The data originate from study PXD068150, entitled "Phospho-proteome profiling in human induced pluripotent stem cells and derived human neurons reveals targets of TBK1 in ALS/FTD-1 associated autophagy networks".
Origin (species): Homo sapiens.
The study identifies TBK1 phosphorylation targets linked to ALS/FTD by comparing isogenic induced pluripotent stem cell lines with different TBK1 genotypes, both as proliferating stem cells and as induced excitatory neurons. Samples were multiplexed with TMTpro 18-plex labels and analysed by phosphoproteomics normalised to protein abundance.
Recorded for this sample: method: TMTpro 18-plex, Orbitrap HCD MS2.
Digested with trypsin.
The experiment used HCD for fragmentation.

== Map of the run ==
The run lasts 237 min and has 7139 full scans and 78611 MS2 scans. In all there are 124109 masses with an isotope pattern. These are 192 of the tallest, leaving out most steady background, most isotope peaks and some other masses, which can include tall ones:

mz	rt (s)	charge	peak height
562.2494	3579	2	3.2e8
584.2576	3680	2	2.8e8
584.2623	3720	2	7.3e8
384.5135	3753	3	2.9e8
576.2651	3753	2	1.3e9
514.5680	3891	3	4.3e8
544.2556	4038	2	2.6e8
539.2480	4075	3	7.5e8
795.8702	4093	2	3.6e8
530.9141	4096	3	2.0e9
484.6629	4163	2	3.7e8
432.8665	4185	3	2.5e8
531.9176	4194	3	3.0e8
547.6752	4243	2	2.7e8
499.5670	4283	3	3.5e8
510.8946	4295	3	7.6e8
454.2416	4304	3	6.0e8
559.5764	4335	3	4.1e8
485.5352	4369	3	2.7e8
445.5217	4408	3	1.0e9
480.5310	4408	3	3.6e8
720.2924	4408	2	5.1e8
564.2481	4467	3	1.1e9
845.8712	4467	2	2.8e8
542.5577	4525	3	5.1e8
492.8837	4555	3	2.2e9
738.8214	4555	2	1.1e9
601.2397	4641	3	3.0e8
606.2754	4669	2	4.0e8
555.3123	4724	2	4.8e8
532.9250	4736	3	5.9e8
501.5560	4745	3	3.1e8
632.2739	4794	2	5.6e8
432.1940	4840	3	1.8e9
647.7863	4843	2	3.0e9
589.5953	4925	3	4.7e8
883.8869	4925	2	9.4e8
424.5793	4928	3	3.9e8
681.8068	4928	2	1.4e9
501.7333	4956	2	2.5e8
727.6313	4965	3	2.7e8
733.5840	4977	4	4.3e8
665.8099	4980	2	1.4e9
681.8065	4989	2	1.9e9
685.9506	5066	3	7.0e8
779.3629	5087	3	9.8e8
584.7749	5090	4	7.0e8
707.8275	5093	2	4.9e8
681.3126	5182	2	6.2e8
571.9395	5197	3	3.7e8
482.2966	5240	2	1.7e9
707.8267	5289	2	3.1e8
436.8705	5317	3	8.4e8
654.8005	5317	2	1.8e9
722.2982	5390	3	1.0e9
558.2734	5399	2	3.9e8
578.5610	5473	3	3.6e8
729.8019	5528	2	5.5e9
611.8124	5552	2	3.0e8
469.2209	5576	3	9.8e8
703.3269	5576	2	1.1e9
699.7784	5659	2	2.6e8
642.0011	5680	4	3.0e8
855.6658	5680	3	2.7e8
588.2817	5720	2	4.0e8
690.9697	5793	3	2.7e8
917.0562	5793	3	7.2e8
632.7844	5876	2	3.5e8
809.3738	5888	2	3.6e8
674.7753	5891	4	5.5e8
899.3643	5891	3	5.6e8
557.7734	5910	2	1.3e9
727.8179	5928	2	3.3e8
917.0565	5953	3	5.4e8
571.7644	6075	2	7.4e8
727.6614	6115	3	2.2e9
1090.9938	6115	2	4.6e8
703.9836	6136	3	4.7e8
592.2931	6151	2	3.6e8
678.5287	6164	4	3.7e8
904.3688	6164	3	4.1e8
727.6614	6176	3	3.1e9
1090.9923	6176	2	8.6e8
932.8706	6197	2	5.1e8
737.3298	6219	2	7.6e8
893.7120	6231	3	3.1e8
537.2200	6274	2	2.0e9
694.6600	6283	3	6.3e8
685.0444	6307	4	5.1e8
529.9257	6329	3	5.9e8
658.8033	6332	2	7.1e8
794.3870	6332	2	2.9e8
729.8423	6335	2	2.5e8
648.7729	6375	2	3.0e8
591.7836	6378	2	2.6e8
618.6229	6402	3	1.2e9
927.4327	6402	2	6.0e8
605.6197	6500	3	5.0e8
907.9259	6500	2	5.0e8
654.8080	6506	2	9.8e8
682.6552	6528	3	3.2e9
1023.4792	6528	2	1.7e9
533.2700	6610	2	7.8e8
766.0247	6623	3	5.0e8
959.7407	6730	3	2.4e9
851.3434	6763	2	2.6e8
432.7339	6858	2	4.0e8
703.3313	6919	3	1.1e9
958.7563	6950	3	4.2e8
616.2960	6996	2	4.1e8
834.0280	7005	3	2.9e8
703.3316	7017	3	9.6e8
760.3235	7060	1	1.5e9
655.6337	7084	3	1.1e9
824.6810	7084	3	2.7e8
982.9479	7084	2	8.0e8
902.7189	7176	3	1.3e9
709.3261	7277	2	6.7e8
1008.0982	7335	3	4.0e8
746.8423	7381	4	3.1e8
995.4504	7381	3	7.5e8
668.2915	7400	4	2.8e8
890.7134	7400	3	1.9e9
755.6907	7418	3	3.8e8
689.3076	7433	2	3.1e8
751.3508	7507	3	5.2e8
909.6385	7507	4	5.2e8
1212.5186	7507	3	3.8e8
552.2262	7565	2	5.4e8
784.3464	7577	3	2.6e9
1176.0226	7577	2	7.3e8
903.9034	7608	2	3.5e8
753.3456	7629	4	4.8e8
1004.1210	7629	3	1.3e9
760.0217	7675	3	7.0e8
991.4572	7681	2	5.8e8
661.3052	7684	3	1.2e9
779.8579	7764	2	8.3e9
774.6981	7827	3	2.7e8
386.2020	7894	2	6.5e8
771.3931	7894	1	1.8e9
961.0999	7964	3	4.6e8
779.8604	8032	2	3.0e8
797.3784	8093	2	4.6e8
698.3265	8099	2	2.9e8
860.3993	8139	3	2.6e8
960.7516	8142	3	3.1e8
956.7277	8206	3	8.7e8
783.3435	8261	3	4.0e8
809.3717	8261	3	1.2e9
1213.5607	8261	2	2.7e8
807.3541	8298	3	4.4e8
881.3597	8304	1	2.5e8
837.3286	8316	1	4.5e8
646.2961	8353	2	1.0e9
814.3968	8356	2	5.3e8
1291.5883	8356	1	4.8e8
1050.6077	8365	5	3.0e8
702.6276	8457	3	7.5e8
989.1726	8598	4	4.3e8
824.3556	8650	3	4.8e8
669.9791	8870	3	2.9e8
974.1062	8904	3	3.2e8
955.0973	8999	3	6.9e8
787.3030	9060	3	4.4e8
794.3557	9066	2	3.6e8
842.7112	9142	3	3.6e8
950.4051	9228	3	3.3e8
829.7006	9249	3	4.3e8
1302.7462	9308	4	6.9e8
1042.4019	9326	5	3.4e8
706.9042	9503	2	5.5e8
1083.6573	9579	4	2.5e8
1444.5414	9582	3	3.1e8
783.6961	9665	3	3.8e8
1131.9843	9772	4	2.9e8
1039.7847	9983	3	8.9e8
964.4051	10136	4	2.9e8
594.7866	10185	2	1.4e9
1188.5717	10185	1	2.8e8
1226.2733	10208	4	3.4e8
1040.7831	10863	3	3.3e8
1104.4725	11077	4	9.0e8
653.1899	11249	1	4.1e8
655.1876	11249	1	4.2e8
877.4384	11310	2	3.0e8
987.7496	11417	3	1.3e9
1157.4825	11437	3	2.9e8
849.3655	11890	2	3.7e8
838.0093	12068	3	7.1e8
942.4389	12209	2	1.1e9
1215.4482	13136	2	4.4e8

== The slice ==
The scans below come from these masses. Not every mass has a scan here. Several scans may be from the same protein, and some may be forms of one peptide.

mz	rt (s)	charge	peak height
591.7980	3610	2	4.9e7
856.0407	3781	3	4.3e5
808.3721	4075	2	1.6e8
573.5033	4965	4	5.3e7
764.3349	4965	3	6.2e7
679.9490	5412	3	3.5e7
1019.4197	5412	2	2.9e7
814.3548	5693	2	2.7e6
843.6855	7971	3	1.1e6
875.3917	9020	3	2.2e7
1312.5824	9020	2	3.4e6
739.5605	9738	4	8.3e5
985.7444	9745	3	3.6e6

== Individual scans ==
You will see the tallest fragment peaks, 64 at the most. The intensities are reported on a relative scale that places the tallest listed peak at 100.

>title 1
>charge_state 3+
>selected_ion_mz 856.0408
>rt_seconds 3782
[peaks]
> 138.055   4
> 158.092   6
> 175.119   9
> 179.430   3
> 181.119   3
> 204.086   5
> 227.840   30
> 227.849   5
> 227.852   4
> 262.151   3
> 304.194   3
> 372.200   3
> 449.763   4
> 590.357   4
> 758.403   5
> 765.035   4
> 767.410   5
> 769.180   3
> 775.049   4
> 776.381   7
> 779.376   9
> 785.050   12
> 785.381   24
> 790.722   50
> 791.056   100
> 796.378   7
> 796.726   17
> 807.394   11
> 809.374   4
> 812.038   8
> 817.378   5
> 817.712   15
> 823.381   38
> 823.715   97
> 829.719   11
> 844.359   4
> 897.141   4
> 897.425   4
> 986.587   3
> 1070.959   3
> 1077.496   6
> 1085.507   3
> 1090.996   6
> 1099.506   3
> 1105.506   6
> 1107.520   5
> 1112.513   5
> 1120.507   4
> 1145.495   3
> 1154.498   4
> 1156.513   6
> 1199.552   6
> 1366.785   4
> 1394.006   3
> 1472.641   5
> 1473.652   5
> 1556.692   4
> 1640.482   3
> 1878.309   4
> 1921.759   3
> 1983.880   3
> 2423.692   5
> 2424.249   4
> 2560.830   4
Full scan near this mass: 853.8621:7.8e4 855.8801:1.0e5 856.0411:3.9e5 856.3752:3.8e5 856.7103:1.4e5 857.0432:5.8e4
Identified fragments:
175.119 y_1
262.151 y_2
796.378 y_8
897.425 y_9
1112.513 y_11
1199.552 y_12
1472.641 y_15
590.357 b_2
158.092 y_1-NH3
823.381 precursor-H3PO4^3
823.715 precursor-H3PO4^3 isotope
1473.652 y_15 isotope
Assignment: [TMTpro]-ERS[Phospho]RT[Phospho]GSESSQTGTSTTSSR - 50%; [TMTpro]-ERS[Phospho]RTGS[Phospho]ESSQTGTSTTSSR - 20%; [TMTpro]-ERSRT[Phospho]GS[Phospho]ESSQTGTSTTSSR - 10%; something unlisted - 20%
Localization is not certain.
Source protein: Eukaryotic translation initiation factor 4B (EIF4B, P23588), if the peptide is right

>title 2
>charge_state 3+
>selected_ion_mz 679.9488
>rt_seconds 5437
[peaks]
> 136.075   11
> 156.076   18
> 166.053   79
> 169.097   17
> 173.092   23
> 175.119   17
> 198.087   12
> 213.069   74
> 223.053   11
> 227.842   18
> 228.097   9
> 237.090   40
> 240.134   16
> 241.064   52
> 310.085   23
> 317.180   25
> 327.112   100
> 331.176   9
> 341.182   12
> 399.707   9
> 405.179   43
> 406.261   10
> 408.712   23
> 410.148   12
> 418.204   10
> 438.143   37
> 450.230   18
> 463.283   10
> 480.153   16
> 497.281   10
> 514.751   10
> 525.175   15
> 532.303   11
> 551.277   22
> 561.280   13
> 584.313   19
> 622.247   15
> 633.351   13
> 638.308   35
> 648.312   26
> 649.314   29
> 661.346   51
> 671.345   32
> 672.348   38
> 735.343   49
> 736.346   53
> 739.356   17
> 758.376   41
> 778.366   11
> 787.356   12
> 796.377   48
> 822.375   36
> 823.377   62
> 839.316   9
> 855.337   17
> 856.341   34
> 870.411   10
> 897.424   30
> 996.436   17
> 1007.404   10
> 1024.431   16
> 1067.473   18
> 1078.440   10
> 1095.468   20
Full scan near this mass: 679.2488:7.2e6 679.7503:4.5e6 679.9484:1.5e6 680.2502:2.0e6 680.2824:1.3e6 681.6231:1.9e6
Identified fragments:
175.119 y_1
450.230 y_4
551.277 y_5
638.308 y_6
739.356 y_7
796.377 y_8
897.424 y_9
406.261 b_1
463.283 b_2
778.366 y_8-H2O
532.303 b_3-H3PO4
661.346 b_4-H3PO4
Assignment: [TMTpro]-TGS[Phospho]ES[Phospho]SQTGTSTTSSR - 50%; [TMTpro]-TGS[Phospho]ESS[Phospho]QTGTSTTSSR - 45%
Localization is not certain.
Source protein: Eukaryotic translation initiation factor 4B (EIF4B, P23588)

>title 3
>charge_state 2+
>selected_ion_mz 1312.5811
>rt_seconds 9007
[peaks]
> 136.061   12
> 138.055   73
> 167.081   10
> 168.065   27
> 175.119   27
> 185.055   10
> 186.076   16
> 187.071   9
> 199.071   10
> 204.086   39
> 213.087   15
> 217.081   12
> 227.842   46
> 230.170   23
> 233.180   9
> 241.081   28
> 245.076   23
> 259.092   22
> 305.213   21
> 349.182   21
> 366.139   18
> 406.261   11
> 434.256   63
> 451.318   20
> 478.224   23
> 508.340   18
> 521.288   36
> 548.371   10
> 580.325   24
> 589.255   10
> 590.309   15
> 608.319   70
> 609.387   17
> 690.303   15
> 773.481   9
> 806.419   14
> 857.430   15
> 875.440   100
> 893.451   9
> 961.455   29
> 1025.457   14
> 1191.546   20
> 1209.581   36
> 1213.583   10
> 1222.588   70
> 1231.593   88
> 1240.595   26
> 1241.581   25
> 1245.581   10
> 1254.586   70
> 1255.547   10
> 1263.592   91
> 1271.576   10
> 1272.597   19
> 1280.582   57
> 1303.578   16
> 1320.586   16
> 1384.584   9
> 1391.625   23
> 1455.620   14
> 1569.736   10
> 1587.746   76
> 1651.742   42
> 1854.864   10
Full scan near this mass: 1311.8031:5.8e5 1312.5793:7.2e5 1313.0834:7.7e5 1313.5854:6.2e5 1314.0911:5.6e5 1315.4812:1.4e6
Identified fragments:
175.119 y_1
349.182 y_3
478.224 y_4
1025.457 y_9
1255.547 y_11
1384.584 y_12
1455.620 y_13
1651.742 y_15
434.256 b_1
521.288 b_2
608.319 b_3
806.419 b_5
589.255 y_5-H2O
690.303 y_6-CH4SO
961.455 y_9-CH4SO
1191.546 y_11-CH4SO
1320.586 y_12-CH4SO
1391.625 y_13-CH4SO
1587.746 y_15-CH4SO
590.309 b_3-H2O
875.440 b_6-H3PO4
406.261 a_1
580.325 a_3
1263.592 precursor-H3PO4^2
1280.582 precursor-CH4SO^2
1303.578 precursor-H2O^2
187.071 int EG
199.071 int ES-H2O
217.081 int ES
241.081 int EE-H2O
259.092 int EE
305.213 cleaved tag
Assignment: [TMTpro]-ESSPTS[Phospho]PVAETEGTIM[Oxidation]EESSR - 98%
Source protein: E3 ubiquitin-protein ligase UBR2 (UBR2, Q8IWV8)

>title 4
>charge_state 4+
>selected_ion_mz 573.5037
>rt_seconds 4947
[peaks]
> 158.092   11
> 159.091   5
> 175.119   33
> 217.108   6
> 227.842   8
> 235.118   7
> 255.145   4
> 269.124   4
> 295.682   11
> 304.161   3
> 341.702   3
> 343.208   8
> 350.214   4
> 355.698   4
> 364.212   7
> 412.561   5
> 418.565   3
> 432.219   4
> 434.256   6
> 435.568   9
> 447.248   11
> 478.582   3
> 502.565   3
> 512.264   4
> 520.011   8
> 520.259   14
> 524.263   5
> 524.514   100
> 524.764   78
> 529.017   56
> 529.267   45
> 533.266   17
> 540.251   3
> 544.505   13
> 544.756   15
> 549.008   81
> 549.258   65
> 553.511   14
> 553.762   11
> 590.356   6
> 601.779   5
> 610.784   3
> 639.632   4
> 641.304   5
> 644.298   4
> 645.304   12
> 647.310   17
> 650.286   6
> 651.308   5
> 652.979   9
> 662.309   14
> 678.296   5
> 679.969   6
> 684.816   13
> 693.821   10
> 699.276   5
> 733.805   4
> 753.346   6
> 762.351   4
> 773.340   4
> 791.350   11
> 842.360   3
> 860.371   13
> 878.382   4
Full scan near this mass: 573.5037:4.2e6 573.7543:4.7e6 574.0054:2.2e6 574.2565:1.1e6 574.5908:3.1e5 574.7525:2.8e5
Identified fragments:
175.119 y_1
304.161 y_2
432.219 y_3
533.266 y_4
662.309 y_5
791.350 y_6
434.256 b_1
590.356 b_2
295.682 b_2^2
364.212 b_3^2
158.092 y_1-NH3
644.298 y_5-H2O
773.340 y_6-H2O
860.371 y_7-H3PO4
601.779 y_9-H3PO4^2
733.805 y_11-H3PO4^2
355.698 b_3-NH3^2
447.248 b_5-H3PO4^2
549.008 precursor-H3PO4^4
159.091 immonium W
549.258 precursor-H3PO4^4 isotope
Assignment: [TMTpro]-ERHPS[Phospho]WRS[Phospho]EETQER - 99%
Source protein: Eukaryotic translation initiation factor 4B (EIF4B, P23588)

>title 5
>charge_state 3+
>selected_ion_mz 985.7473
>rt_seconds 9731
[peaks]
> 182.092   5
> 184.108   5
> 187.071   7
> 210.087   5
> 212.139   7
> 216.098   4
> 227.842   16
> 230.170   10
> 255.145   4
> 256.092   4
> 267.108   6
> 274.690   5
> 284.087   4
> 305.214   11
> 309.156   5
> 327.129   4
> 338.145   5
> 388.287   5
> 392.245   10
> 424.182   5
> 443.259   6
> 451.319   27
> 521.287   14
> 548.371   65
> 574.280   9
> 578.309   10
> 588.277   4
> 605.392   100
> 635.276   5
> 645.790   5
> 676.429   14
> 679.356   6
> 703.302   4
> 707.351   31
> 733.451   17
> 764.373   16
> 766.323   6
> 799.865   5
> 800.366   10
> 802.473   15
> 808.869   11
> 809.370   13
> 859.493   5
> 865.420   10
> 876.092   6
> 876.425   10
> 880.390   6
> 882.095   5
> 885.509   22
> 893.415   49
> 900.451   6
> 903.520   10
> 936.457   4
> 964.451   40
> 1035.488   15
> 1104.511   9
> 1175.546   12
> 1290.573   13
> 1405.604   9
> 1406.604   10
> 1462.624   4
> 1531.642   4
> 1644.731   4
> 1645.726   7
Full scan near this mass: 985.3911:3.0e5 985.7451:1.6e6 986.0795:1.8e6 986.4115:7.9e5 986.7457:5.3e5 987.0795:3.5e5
Identified fragments:
451.319 y_1
548.371 y_2
274.690 y_2^2
605.392 y_3
676.429 y_4
733.451 y_5
900.451 y_6
392.245 b_1
521.287 b_2
578.309 b_3
707.351 b_4
764.373 b_5
893.415 b_6
964.451 b_7
1035.488 b_8
802.473 y_6-H3PO4
903.520 y_7-H3PO4
1104.511 b_9-H3PO4
1175.546 b_10-H3PO4
1290.573 b_11-H3PO4
1405.604 b_12-H3PO4
1462.624 b_13-H3PO4
679.356 a_4
865.420 a_6
936.457 a_7
187.071 int EG
216.098 int NT
305.214 cleaved tag
1406.604 b_12-H3PO4 isotope
Assignment: [TMTpro]-SEGEGEAAS[Phospho]ADDGS[Phospho]LNTS[Phospho]GAGPK[TMTpro] - 95%
Source protein: BRISC and BRCA1-A complex member 1 (BABAM1, Q9NWV8)

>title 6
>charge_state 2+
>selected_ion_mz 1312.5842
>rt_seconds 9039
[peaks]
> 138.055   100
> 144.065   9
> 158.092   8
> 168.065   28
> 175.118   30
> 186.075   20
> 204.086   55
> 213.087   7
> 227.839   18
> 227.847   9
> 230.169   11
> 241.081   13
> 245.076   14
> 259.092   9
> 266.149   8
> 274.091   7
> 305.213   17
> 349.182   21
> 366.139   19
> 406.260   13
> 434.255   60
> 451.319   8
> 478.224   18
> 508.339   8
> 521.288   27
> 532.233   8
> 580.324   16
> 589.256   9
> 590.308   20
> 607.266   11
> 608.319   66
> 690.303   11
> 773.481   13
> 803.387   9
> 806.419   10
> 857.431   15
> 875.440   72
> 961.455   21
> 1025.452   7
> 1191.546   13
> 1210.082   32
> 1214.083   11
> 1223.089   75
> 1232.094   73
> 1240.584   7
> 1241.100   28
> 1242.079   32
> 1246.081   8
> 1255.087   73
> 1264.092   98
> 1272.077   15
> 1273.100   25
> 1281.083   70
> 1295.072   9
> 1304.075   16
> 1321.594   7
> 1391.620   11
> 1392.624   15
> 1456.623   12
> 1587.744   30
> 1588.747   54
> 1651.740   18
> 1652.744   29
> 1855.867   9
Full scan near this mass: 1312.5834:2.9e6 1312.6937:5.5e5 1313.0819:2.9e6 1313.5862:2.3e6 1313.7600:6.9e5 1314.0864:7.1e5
Same precursor as scan 3. Shared peaks include that scan's b_2, b_3, b_5, y_1, y_3, y_4, y_9 and y_15.
Identified fragments:
175.118 y_1
349.182 y_3
478.224 y_4
607.266 y_5
1025.452 y_9
1651.740 y_15
434.255 b_1
521.288 b_2
608.319 b_3
806.419 b_5
1240.584 b_9
158.092 y_1-NH3
589.256 y_5-H2O
690.303 y_6-CH4SO
803.387 y_7-CH4SO
961.455 y_9-CH4SO
1191.546 y_11-CH4SO
1391.620 y_13-CH4SO
1587.744 y_15-CH4SO
590.308 b_3-H2O
875.440 b_6-H3PO4
406.260 a_1
580.324 a_3
1304.075 precursor-NH3^2
305.213 cleaved tag
1392.624 y_13-CH4SO isotope
1588.747 y_15-CH4SO isotope
1652.744 y_15 isotope
Assignment: [TMTpro]-ESSPTS[Phospho]PVAETEGTIM[Oxidation]EESSR - 98%
Source protein: E3 ubiquitin-protein ligase UBR2 (UBR2, Q8IWV8)

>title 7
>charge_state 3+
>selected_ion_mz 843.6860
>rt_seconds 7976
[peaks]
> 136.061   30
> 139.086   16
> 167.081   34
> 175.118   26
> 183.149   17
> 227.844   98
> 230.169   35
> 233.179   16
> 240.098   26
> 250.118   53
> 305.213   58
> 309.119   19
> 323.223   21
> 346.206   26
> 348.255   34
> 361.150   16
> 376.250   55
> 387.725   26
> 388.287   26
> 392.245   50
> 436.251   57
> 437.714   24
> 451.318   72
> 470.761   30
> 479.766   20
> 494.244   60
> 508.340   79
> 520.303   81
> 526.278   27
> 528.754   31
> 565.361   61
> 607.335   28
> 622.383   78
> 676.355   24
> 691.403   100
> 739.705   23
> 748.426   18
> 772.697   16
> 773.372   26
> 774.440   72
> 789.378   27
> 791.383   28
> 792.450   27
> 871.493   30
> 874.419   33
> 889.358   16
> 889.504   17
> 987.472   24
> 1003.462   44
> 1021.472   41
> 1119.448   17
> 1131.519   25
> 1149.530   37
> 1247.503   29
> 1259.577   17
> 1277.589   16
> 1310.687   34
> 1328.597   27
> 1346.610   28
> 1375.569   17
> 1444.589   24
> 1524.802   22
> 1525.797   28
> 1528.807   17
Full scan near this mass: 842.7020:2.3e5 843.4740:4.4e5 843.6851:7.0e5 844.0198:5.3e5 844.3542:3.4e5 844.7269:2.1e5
Identified fragments:
451.318 y_1
508.340 y_2
565.361 y_3
622.383 y_4
789.378 y_5
987.472 y_7
494.244 y_7^2
392.245 b_1
520.303 b_2
607.335 b_3
889.358 b_5
1119.448 b_7
1247.503 b_8
1375.569 b_9
691.403 y_5-H3PO4
346.206 y_5-H3PO4^2
792.450 y_6-H3PO4
889.504 y_7-H3PO4
528.754 y_8-H3PO4^2
676.355 b_4-H3PO4
791.383 b_5-H3PO4
1021.472 b_7-H3PO4
1149.530 b_8-H3PO4
1277.589 b_9-H3PO4
1444.589 b_10-H3PO4
305.213 cleaved tag
Assignment: [TMTpro]-SQSS[Phospho]DTEQQS[Phospho]PTS[Phospho]GGGK[TMTpro] - 90%; [TMTpro]-SQS[Phospho]SDTEQQS[Phospho]PTS[Phospho]GGGK[TMTpro] - 5%
Localization is not certain.
Source protein: Eukaryotic translation initiation factor 4B (EIF4B, P23588)

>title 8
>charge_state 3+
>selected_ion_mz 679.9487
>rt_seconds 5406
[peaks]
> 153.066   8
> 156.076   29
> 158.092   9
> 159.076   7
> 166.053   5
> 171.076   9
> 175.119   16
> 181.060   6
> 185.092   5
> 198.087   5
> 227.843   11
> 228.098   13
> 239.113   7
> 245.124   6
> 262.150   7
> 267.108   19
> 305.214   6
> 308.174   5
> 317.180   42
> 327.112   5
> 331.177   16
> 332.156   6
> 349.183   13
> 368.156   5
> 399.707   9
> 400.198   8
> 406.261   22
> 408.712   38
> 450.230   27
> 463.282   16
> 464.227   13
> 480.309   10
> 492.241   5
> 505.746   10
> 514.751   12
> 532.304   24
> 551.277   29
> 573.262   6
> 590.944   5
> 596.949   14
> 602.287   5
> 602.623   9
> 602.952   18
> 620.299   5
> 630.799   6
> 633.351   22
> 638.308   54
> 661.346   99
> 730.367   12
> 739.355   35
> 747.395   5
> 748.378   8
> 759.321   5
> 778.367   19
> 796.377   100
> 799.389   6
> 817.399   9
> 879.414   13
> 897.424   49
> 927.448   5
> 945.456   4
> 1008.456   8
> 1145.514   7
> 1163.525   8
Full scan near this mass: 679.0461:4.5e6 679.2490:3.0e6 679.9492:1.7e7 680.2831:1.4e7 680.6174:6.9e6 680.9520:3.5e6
Identified fragments:
175.119 y_1
262.150 y_2
349.183 y_3
450.230 y_4
551.277 y_5
638.308 y_6
739.355 y_7
796.377 y_8
897.424 y_9
406.261 b_1
463.282 b_2
759.321 b_4
158.092 y_1-NH3
245.124 y_2-NH3
332.156 y_3-NH3
620.299 y_6-H2O
778.367 y_8-H2O
879.414 y_9-H2O
1008.456 y_10-NH3
532.304 b_3-H3PO4
661.346 b_4-H3PO4
748.378 b_5-H3PO4
602.287 a_3
159.076 int TG
305.214 cleaved tag
Assignment: [TMTpro]-TGS[Phospho]ESS[Phospho]QTGTSTTSSR - 95%
Source protein: Eukaryotic translation initiation factor 4B (EIF4B, P23588)

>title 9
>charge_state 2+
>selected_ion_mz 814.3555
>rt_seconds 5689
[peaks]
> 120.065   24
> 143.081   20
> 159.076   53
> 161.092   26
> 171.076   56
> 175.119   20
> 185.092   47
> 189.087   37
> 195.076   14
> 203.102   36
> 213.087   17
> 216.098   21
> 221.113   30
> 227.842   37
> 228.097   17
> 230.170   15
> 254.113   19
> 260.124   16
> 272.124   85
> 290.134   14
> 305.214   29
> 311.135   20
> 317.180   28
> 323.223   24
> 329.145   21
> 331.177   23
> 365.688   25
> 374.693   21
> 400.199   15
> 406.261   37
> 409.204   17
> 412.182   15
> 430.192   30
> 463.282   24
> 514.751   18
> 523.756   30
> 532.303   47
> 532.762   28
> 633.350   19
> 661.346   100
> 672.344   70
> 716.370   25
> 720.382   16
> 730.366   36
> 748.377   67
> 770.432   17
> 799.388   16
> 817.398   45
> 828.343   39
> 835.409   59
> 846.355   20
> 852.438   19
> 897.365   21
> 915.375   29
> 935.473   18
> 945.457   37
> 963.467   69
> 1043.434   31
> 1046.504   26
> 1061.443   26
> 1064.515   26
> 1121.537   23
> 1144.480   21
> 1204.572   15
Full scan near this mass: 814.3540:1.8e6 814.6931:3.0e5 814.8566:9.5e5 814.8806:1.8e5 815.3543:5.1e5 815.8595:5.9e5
Identified fragments:
120.065 y_1
221.113 y_2
406.261 b_1
463.282 b_2
846.355 b_5
1061.443 b_7
203.102 y_2-H2O
290.134 y_3-H2O
532.303 b_3-H3PO4
661.346 b_4-H3PO4
748.377 b_5-H3PO4
828.343 b_5-H2O
835.409 b_6-H3PO4
915.375 b_6-H2O
963.467 b_7-H3PO4
1043.434 b_7-H2O
1064.515 b_8-H3PO4
1144.480 b_8-H2O
1121.537 b_9-H3PO4
260.124 int TGT
305.214 cleaved tag
Assignment: [TMTpro]-TGS[Phospho]ESSQTGTSTT - 99%
Source protein: Eukaryotic translation initiation factor 4B (EIF4B, P23588)

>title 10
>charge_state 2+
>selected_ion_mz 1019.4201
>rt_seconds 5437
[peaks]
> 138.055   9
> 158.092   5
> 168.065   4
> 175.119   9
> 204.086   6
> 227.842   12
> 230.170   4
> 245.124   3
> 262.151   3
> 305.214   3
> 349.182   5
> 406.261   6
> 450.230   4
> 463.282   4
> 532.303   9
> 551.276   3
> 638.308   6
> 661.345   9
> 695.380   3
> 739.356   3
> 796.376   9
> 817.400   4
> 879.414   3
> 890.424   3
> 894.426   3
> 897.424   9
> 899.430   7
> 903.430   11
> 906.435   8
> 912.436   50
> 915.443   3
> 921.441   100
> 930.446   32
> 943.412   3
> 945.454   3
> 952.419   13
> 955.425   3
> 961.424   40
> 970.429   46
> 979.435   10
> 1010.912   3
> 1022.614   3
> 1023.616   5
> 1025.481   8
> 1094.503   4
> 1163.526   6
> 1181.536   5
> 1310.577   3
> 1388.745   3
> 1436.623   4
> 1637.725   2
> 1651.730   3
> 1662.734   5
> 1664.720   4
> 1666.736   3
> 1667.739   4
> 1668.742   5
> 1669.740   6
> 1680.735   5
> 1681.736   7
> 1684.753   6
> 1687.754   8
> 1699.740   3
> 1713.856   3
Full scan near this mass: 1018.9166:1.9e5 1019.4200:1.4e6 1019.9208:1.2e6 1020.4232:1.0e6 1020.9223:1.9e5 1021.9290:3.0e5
The same neutral mass as scan 8, in a different charge state. Shared peaks include scan 8's y_2, y_3, y_4, y_5, y_6, y_7, y_8 and y_9.
Identified fragments:
175.119 y_1
262.151 y_2
349.182 y_3
450.230 y_4
551.276 y_5
638.308 y_6
739.356 y_7
796.376 y_8
897.424 y_9
1025.481 y_10
406.261 b_1
463.282 b_2
158.092 y_1-NH3
245.124 y_2-NH3
879.414 y_9-H2O
1094.503 y_11-H3PO4
1181.536 y_12-H3PO4
1310.577 y_13-H3PO4
532.303 b_3-H3PO4
661.345 b_4-H3PO4
970.429 precursor-H3PO4^2
1010.912 precursor-NH3^2
305.214 cleaved tag
Assignment: [TMTpro]-TGS[Phospho]ESS[Phospho]QTGTSTTSSR - 85%; [TMTpro]-TGS[Phospho]ES[Phospho]SQTGTSTTSSR - 10%
Localization is not certain.
Source protein: Eukaryotic translation initiation factor 4B (EIF4B, P23588)

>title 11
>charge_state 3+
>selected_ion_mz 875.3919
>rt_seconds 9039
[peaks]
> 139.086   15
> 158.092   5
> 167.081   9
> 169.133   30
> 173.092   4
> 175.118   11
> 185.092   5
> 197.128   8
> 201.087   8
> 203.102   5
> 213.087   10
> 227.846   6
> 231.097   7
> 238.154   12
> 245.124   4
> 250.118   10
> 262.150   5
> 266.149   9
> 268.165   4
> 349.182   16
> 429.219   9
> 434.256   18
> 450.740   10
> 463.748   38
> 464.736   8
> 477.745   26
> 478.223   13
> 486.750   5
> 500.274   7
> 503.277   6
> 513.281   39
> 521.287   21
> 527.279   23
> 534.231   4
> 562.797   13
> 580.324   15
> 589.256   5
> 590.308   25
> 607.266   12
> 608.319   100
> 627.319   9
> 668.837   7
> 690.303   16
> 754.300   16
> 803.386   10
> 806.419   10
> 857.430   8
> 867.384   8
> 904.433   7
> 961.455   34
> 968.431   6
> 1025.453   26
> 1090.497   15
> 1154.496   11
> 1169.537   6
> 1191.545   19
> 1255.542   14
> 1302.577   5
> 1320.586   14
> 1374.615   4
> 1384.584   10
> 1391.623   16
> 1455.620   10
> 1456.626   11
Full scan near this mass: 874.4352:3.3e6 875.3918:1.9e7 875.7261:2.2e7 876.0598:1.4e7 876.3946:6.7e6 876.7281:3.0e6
The same neutral mass as scan 6, at another charge and at about the same time. The peaks in common include scan 6's b_2, b_3, b_5, y_1, y_3, y_4, y_5 and y_9.
Identified fragments:
175.118 y_1
262.150 y_2
349.182 y_3
478.223 y_4
607.266 y_5
754.300 y_6
867.384 y_7
968.431 y_8
1025.453 y_9
1154.496 y_10
1255.542 y_11
1384.584 y_12
1455.620 y_13
434.256 b_1
521.287 b_2
608.319 b_3
806.419 b_5
1169.537 b_8
158.092 y_1-NH3
245.124 y_2-NH3
589.256 y_5-H2O
690.303 y_6-CH4SO
803.386 y_7-CH4SO
904.433 y_8-CH4SO
961.455 y_9-CH4SO
1090.497 y_10-CH4SO
1191.545 y_11-CH4SO
1320.586 y_12-CH4SO
1391.623 y_13-CH4SO
503.277 b_2-H2O
590.308 b_3-H2O
580.324 a_3
167.081 int SP-H2O
169.133 int PV-CO
173.092 int AE-CO
185.092 int SP
197.128 int PV
201.087 int AE
203.102 int ET-CO
213.087 int ET-H2O
231.097 int ET
268.165 int PVA
1456.626 y_13 isotope
Assignment: [TMTpro]-ESSPTS[Phospho]PVAETEGTIM[Oxidation]EESSR - 98%
Source protein: E3 ubiquitin-protein ligase UBR2 (UBR2, Q8IWV8)

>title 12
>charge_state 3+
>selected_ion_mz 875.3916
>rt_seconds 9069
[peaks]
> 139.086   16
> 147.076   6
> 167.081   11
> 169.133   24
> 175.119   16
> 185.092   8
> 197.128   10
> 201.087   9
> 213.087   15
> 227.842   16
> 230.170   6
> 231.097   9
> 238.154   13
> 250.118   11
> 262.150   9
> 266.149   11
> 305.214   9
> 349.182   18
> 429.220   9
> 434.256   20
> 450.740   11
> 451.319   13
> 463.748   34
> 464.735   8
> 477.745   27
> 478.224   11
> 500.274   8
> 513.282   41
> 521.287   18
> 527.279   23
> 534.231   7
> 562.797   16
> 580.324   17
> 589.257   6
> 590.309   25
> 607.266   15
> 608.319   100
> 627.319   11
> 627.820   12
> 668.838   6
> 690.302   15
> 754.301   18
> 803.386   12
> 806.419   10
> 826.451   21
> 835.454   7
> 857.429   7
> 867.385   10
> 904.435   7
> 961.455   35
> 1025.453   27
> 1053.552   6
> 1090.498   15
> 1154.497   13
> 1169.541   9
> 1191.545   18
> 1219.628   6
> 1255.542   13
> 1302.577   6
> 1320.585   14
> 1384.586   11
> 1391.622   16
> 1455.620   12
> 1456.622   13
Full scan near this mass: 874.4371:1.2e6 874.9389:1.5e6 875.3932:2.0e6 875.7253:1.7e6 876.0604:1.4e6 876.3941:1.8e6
Same neutral mass as scan 6, in a different charge state. Shared peaks include that scan's b_2, b_3, b_5, y_1, y_3, y_4, y_5 and y_9.
Identified fragments:
175.119 y_1
262.150 y_2
349.182 y_3
478.224 y_4
607.266 y_5
754.301 y_6
867.385 y_7
1025.453 y_9
1154.497 y_10
1255.542 y_11
1384.586 y_12
1455.620 y_13
434.256 b_1
521.287 b_2
608.319 b_3
806.419 b_5
1169.541 b_8
589.257 y_5-H2O
690.302 y_6-CH4SO
803.386 y_7-CH4SO
904.435 y_8-CH4SO
961.455 y_9-CH4SO
1090.498 y_10-CH4SO
1191.545 y_11-CH4SO
1320.585 y_12-CH4SO
1391.622 y_13-CH4SO
590.309 b_3-H2O
580.324 a_3
305.214 cleaved tag
1456.622 y_13 isotope
Assignment: [TMTpro]-ESSPTS[Phospho]PVAETEGTIM[Oxidation]EESSR - 98%
Source protein: E3 ubiquitin-protein ligase UBR2 (UBR2, Q8IWV8)

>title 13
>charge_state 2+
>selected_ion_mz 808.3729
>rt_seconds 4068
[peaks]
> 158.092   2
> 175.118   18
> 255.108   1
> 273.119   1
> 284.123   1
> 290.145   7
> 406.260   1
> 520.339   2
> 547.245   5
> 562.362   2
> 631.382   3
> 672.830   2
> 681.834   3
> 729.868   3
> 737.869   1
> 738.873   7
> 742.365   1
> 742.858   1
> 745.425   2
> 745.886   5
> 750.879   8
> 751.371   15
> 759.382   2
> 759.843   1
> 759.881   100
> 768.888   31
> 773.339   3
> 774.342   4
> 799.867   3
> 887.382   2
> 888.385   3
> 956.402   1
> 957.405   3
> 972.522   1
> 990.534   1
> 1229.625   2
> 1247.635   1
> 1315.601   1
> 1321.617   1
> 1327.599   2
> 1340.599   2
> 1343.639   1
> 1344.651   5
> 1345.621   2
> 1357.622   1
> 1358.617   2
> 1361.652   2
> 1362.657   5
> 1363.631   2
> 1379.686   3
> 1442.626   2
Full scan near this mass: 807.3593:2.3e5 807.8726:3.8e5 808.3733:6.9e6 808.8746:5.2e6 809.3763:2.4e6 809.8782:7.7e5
Identified fragments:
175.118 y_1
290.145 y_2
547.245 y_5
773.339 y_7
887.382 y_8
406.260 b_1
562.362 b_2
158.092 y_1-NH3
273.119 y_2-NH3
956.402 y_9-H3PO4
631.382 b_3-H3PO4
745.425 b_4-H3PO4
1343.639 b_10-H3PO4
759.382 precursor-H3PO4^2
Assignment: [TMTpro]-TRS[Phospho]NPEGAEDR - 99%
Source protein: BRISC and BRCA1-A complex member 1 (BABAM1, Q9NWV8)

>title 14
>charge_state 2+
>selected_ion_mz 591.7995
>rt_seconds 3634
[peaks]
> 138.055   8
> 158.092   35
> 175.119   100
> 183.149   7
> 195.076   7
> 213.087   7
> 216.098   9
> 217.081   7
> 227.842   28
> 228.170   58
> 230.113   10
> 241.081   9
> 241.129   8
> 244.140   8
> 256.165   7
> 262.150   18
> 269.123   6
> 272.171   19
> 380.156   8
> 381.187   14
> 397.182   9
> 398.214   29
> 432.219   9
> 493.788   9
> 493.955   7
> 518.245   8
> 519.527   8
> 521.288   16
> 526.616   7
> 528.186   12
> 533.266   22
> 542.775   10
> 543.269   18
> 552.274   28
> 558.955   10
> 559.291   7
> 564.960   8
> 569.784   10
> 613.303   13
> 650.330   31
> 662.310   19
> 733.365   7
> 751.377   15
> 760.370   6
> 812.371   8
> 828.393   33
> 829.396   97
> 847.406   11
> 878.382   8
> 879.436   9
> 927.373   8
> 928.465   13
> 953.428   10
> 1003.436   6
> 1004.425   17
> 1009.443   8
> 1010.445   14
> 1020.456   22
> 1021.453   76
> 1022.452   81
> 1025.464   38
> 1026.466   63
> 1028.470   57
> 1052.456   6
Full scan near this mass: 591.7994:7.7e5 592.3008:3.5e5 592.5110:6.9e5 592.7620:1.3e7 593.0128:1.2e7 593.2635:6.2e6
Compared with scan 4, the neutral mass is about 1108.40 Da lighter. Shared peaks include that scan's y_1, y_3, y_4 and y_5.
Identified fragments:
175.119 y_1
432.219 y_3
533.266 y_4
662.310 y_5
521.288 b_2
650.330 b_3
751.377 b_4
879.436 b_5
158.092 y_1-NH3
733.365 b_4-H2O
Assignment: [TMTpro]-SEETQER - 99%
Source protein: Eukaryotic translation initiation factor 4B (EIF4B, P23588)

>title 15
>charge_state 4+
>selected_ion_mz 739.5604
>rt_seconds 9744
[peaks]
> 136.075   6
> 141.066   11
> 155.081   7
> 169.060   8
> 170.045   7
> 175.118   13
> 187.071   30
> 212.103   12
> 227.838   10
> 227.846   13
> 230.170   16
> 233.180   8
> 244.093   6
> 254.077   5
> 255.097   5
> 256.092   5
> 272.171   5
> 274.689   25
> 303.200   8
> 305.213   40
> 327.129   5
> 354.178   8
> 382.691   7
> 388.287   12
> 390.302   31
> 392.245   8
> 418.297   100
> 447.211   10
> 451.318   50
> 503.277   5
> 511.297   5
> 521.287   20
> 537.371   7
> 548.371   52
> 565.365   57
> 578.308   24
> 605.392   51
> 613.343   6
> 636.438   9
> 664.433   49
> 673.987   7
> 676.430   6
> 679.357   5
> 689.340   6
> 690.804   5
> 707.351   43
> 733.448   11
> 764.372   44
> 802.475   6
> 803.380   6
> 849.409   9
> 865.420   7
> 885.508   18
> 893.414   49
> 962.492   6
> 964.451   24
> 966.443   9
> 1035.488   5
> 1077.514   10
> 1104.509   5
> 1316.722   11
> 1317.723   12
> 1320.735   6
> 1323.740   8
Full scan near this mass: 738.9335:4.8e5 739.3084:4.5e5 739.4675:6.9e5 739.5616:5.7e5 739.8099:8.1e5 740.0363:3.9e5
Identified fragments:
451.318 y_1
548.371 y_2
274.689 y_2^2
605.392 y_3
303.200 y_3^2
676.430 y_4
733.448 y_5
392.245 b_1
521.287 b_2
578.308 b_3
707.351 b_4
764.372 b_5
893.414 b_6
964.451 b_7
1035.488 b_8
802.475 y_6-H3PO4
503.277 b_2-H2O
689.340 b_4-H2O
1104.509 b_9-H3PO4
679.357 a_4
865.420 a_6
155.081 int GP
169.060 int EG-H2O
187.071 int EG
244.093 int GEG
305.213 cleaved tag
Assignment: [TMTpro]-SEGEGEAAS[Phospho]ADDGS[Phospho]LNTS[Phospho]GAGPK[TMTpro] - 35%; [TMTpro]-SEGEGEAAS[Phospho]ADDGSLNT[Phospho]S[Phospho]GAGPK[TMTpro] - 30%; [TMTpro]-SEGEGEAASADDGS[Phospho]LNT[Phospho]S[Phospho]GAGPK[TMTpro] - 25%; [TMTpro]-SEGEGEAAS[Phospho]ADDGS[Phospho]LNT[Phospho]SGAGPK[TMTpro] - 5%
Localization is not certain.
Source protein: BRISC and BRCA1-A complex member 1 (BABAM1, Q9NWV8)

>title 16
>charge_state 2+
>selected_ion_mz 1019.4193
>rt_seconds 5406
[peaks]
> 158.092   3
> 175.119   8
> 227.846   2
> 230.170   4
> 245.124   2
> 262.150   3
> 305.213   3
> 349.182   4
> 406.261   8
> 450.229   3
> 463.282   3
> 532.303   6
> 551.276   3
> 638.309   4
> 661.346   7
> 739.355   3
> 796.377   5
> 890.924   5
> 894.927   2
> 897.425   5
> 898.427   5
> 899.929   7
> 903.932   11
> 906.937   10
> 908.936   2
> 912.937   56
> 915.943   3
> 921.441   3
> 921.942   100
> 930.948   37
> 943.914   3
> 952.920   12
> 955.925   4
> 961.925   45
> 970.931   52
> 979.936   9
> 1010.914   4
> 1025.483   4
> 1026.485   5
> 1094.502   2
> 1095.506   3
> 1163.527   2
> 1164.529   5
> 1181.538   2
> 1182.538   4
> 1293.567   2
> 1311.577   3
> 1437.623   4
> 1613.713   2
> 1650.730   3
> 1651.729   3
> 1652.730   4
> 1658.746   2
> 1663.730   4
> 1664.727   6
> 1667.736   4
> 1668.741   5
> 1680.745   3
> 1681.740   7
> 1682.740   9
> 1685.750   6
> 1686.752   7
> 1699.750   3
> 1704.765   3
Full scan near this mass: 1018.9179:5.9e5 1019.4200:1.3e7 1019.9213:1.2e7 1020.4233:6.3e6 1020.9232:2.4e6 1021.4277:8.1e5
Same neutral mass as scan 8, in a different charge state and at about the same time. The peaks in common include that scan's y_2, y_3, y_4, y_5, y_6, y_7, y_8 and y_9.
Identified fragments:
175.119 y_1
262.150 y_2
349.182 y_3
450.229 y_4
551.276 y_5
638.309 y_6
739.355 y_7
796.377 y_8
897.425 y_9
1025.483 y_10
406.261 b_1
463.282 b_2
158.092 y_1-NH3
245.124 y_2-NH3
1094.502 y_11-H3PO4
1181.538 y_12-H3PO4
532.303 b_3-H3PO4
661.346 b_4-H3PO4
305.213 cleaved tag
1026.485 y_10 isotope
Assignment: [TMTpro]-TGS[Phospho]ESS[Phospho]QTGTSTTSSR - 55%; [TMTpro]-TGS[Phospho]ES[Phospho]SQTGTSTTSSR - 35%
Localization is not certain.
Source protein: Eukaryotic translation initiation factor 4B (EIF4B, P23588)

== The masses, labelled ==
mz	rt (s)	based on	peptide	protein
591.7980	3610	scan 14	[TMTpro]-SEETQER	EIF4B
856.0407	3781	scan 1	[TMTpro]-ERS[Phospho]RT[Phospho]GSESSQTGTSTTSSR (only a guess)	EIF4B, if the peptide is right
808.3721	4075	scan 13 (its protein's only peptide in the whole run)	[TMTpro]-TRS[Phospho]NPEGAEDR	BABAM1 (rests on one peptide)
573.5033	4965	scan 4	[TMTpro]-ERHPS[Phospho]WRS[Phospho]EETQER	EIF4B
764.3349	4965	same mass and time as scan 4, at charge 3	[TMTpro]-ERHPS[Phospho]WRS[Phospho]EETQER	EIF4B
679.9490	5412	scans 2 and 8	[TMTpro]-TGS[Phospho]ESS[Phospho]QTGTSTTSSR	EIF4B
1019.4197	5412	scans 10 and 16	[TMTpro]-TGS[Phospho]ESS[Phospho]QTGTSTTSSR (site uncertain)	EIF4B
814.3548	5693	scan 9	[TMTpro]-TGS[Phospho]ESSQTGTSTT	EIF4B
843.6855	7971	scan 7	[TMTpro]-SQSS[Phospho]DTEQQS[Phospho]PTS[Phospho]GGGK[TMTpro] (site uncertain)	EIF4B
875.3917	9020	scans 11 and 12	[TMTpro]-ESSPTS[Phospho]PVAETEGTIM[Oxidation]EESSR	UBR2
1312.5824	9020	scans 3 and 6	[TMTpro]-ESSPTS[Phospho]PVAETEGTIM[Oxidation]EESSR	UBR2
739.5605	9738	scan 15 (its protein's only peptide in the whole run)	[TMTpro]-SEGEGEAAS[Phospho]ADDGS[Phospho]LNTS[Phospho]GAGPK[TMTpro] (site uncertain)	BABAM1 (rests on one peptide)
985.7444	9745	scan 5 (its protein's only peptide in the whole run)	[TMTpro]-SEGEGEAAS[Phospho]ADDGS[Phospho]LNTS[Phospho]GAGPK[TMTpro]	BABAM1 (rests on one peptide)

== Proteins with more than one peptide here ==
- Scans 2, 4, 7, 8, 9, 10, 14 and 16: 5 peptides of Eukaryotic translation initiation factor 4B (EIF4B, P23588). These scans cover residues 402-415, 420-435 and 495-511 of its 611 residues. Scan 1 may belong here too.
- Scans 5, 13 and 15: 2 peptides of BRISC and BRCA1-A complex member 1 (BABAM1, Q9NWV8). These scans cover residues 27-37 and 49-71 of its 329 residues.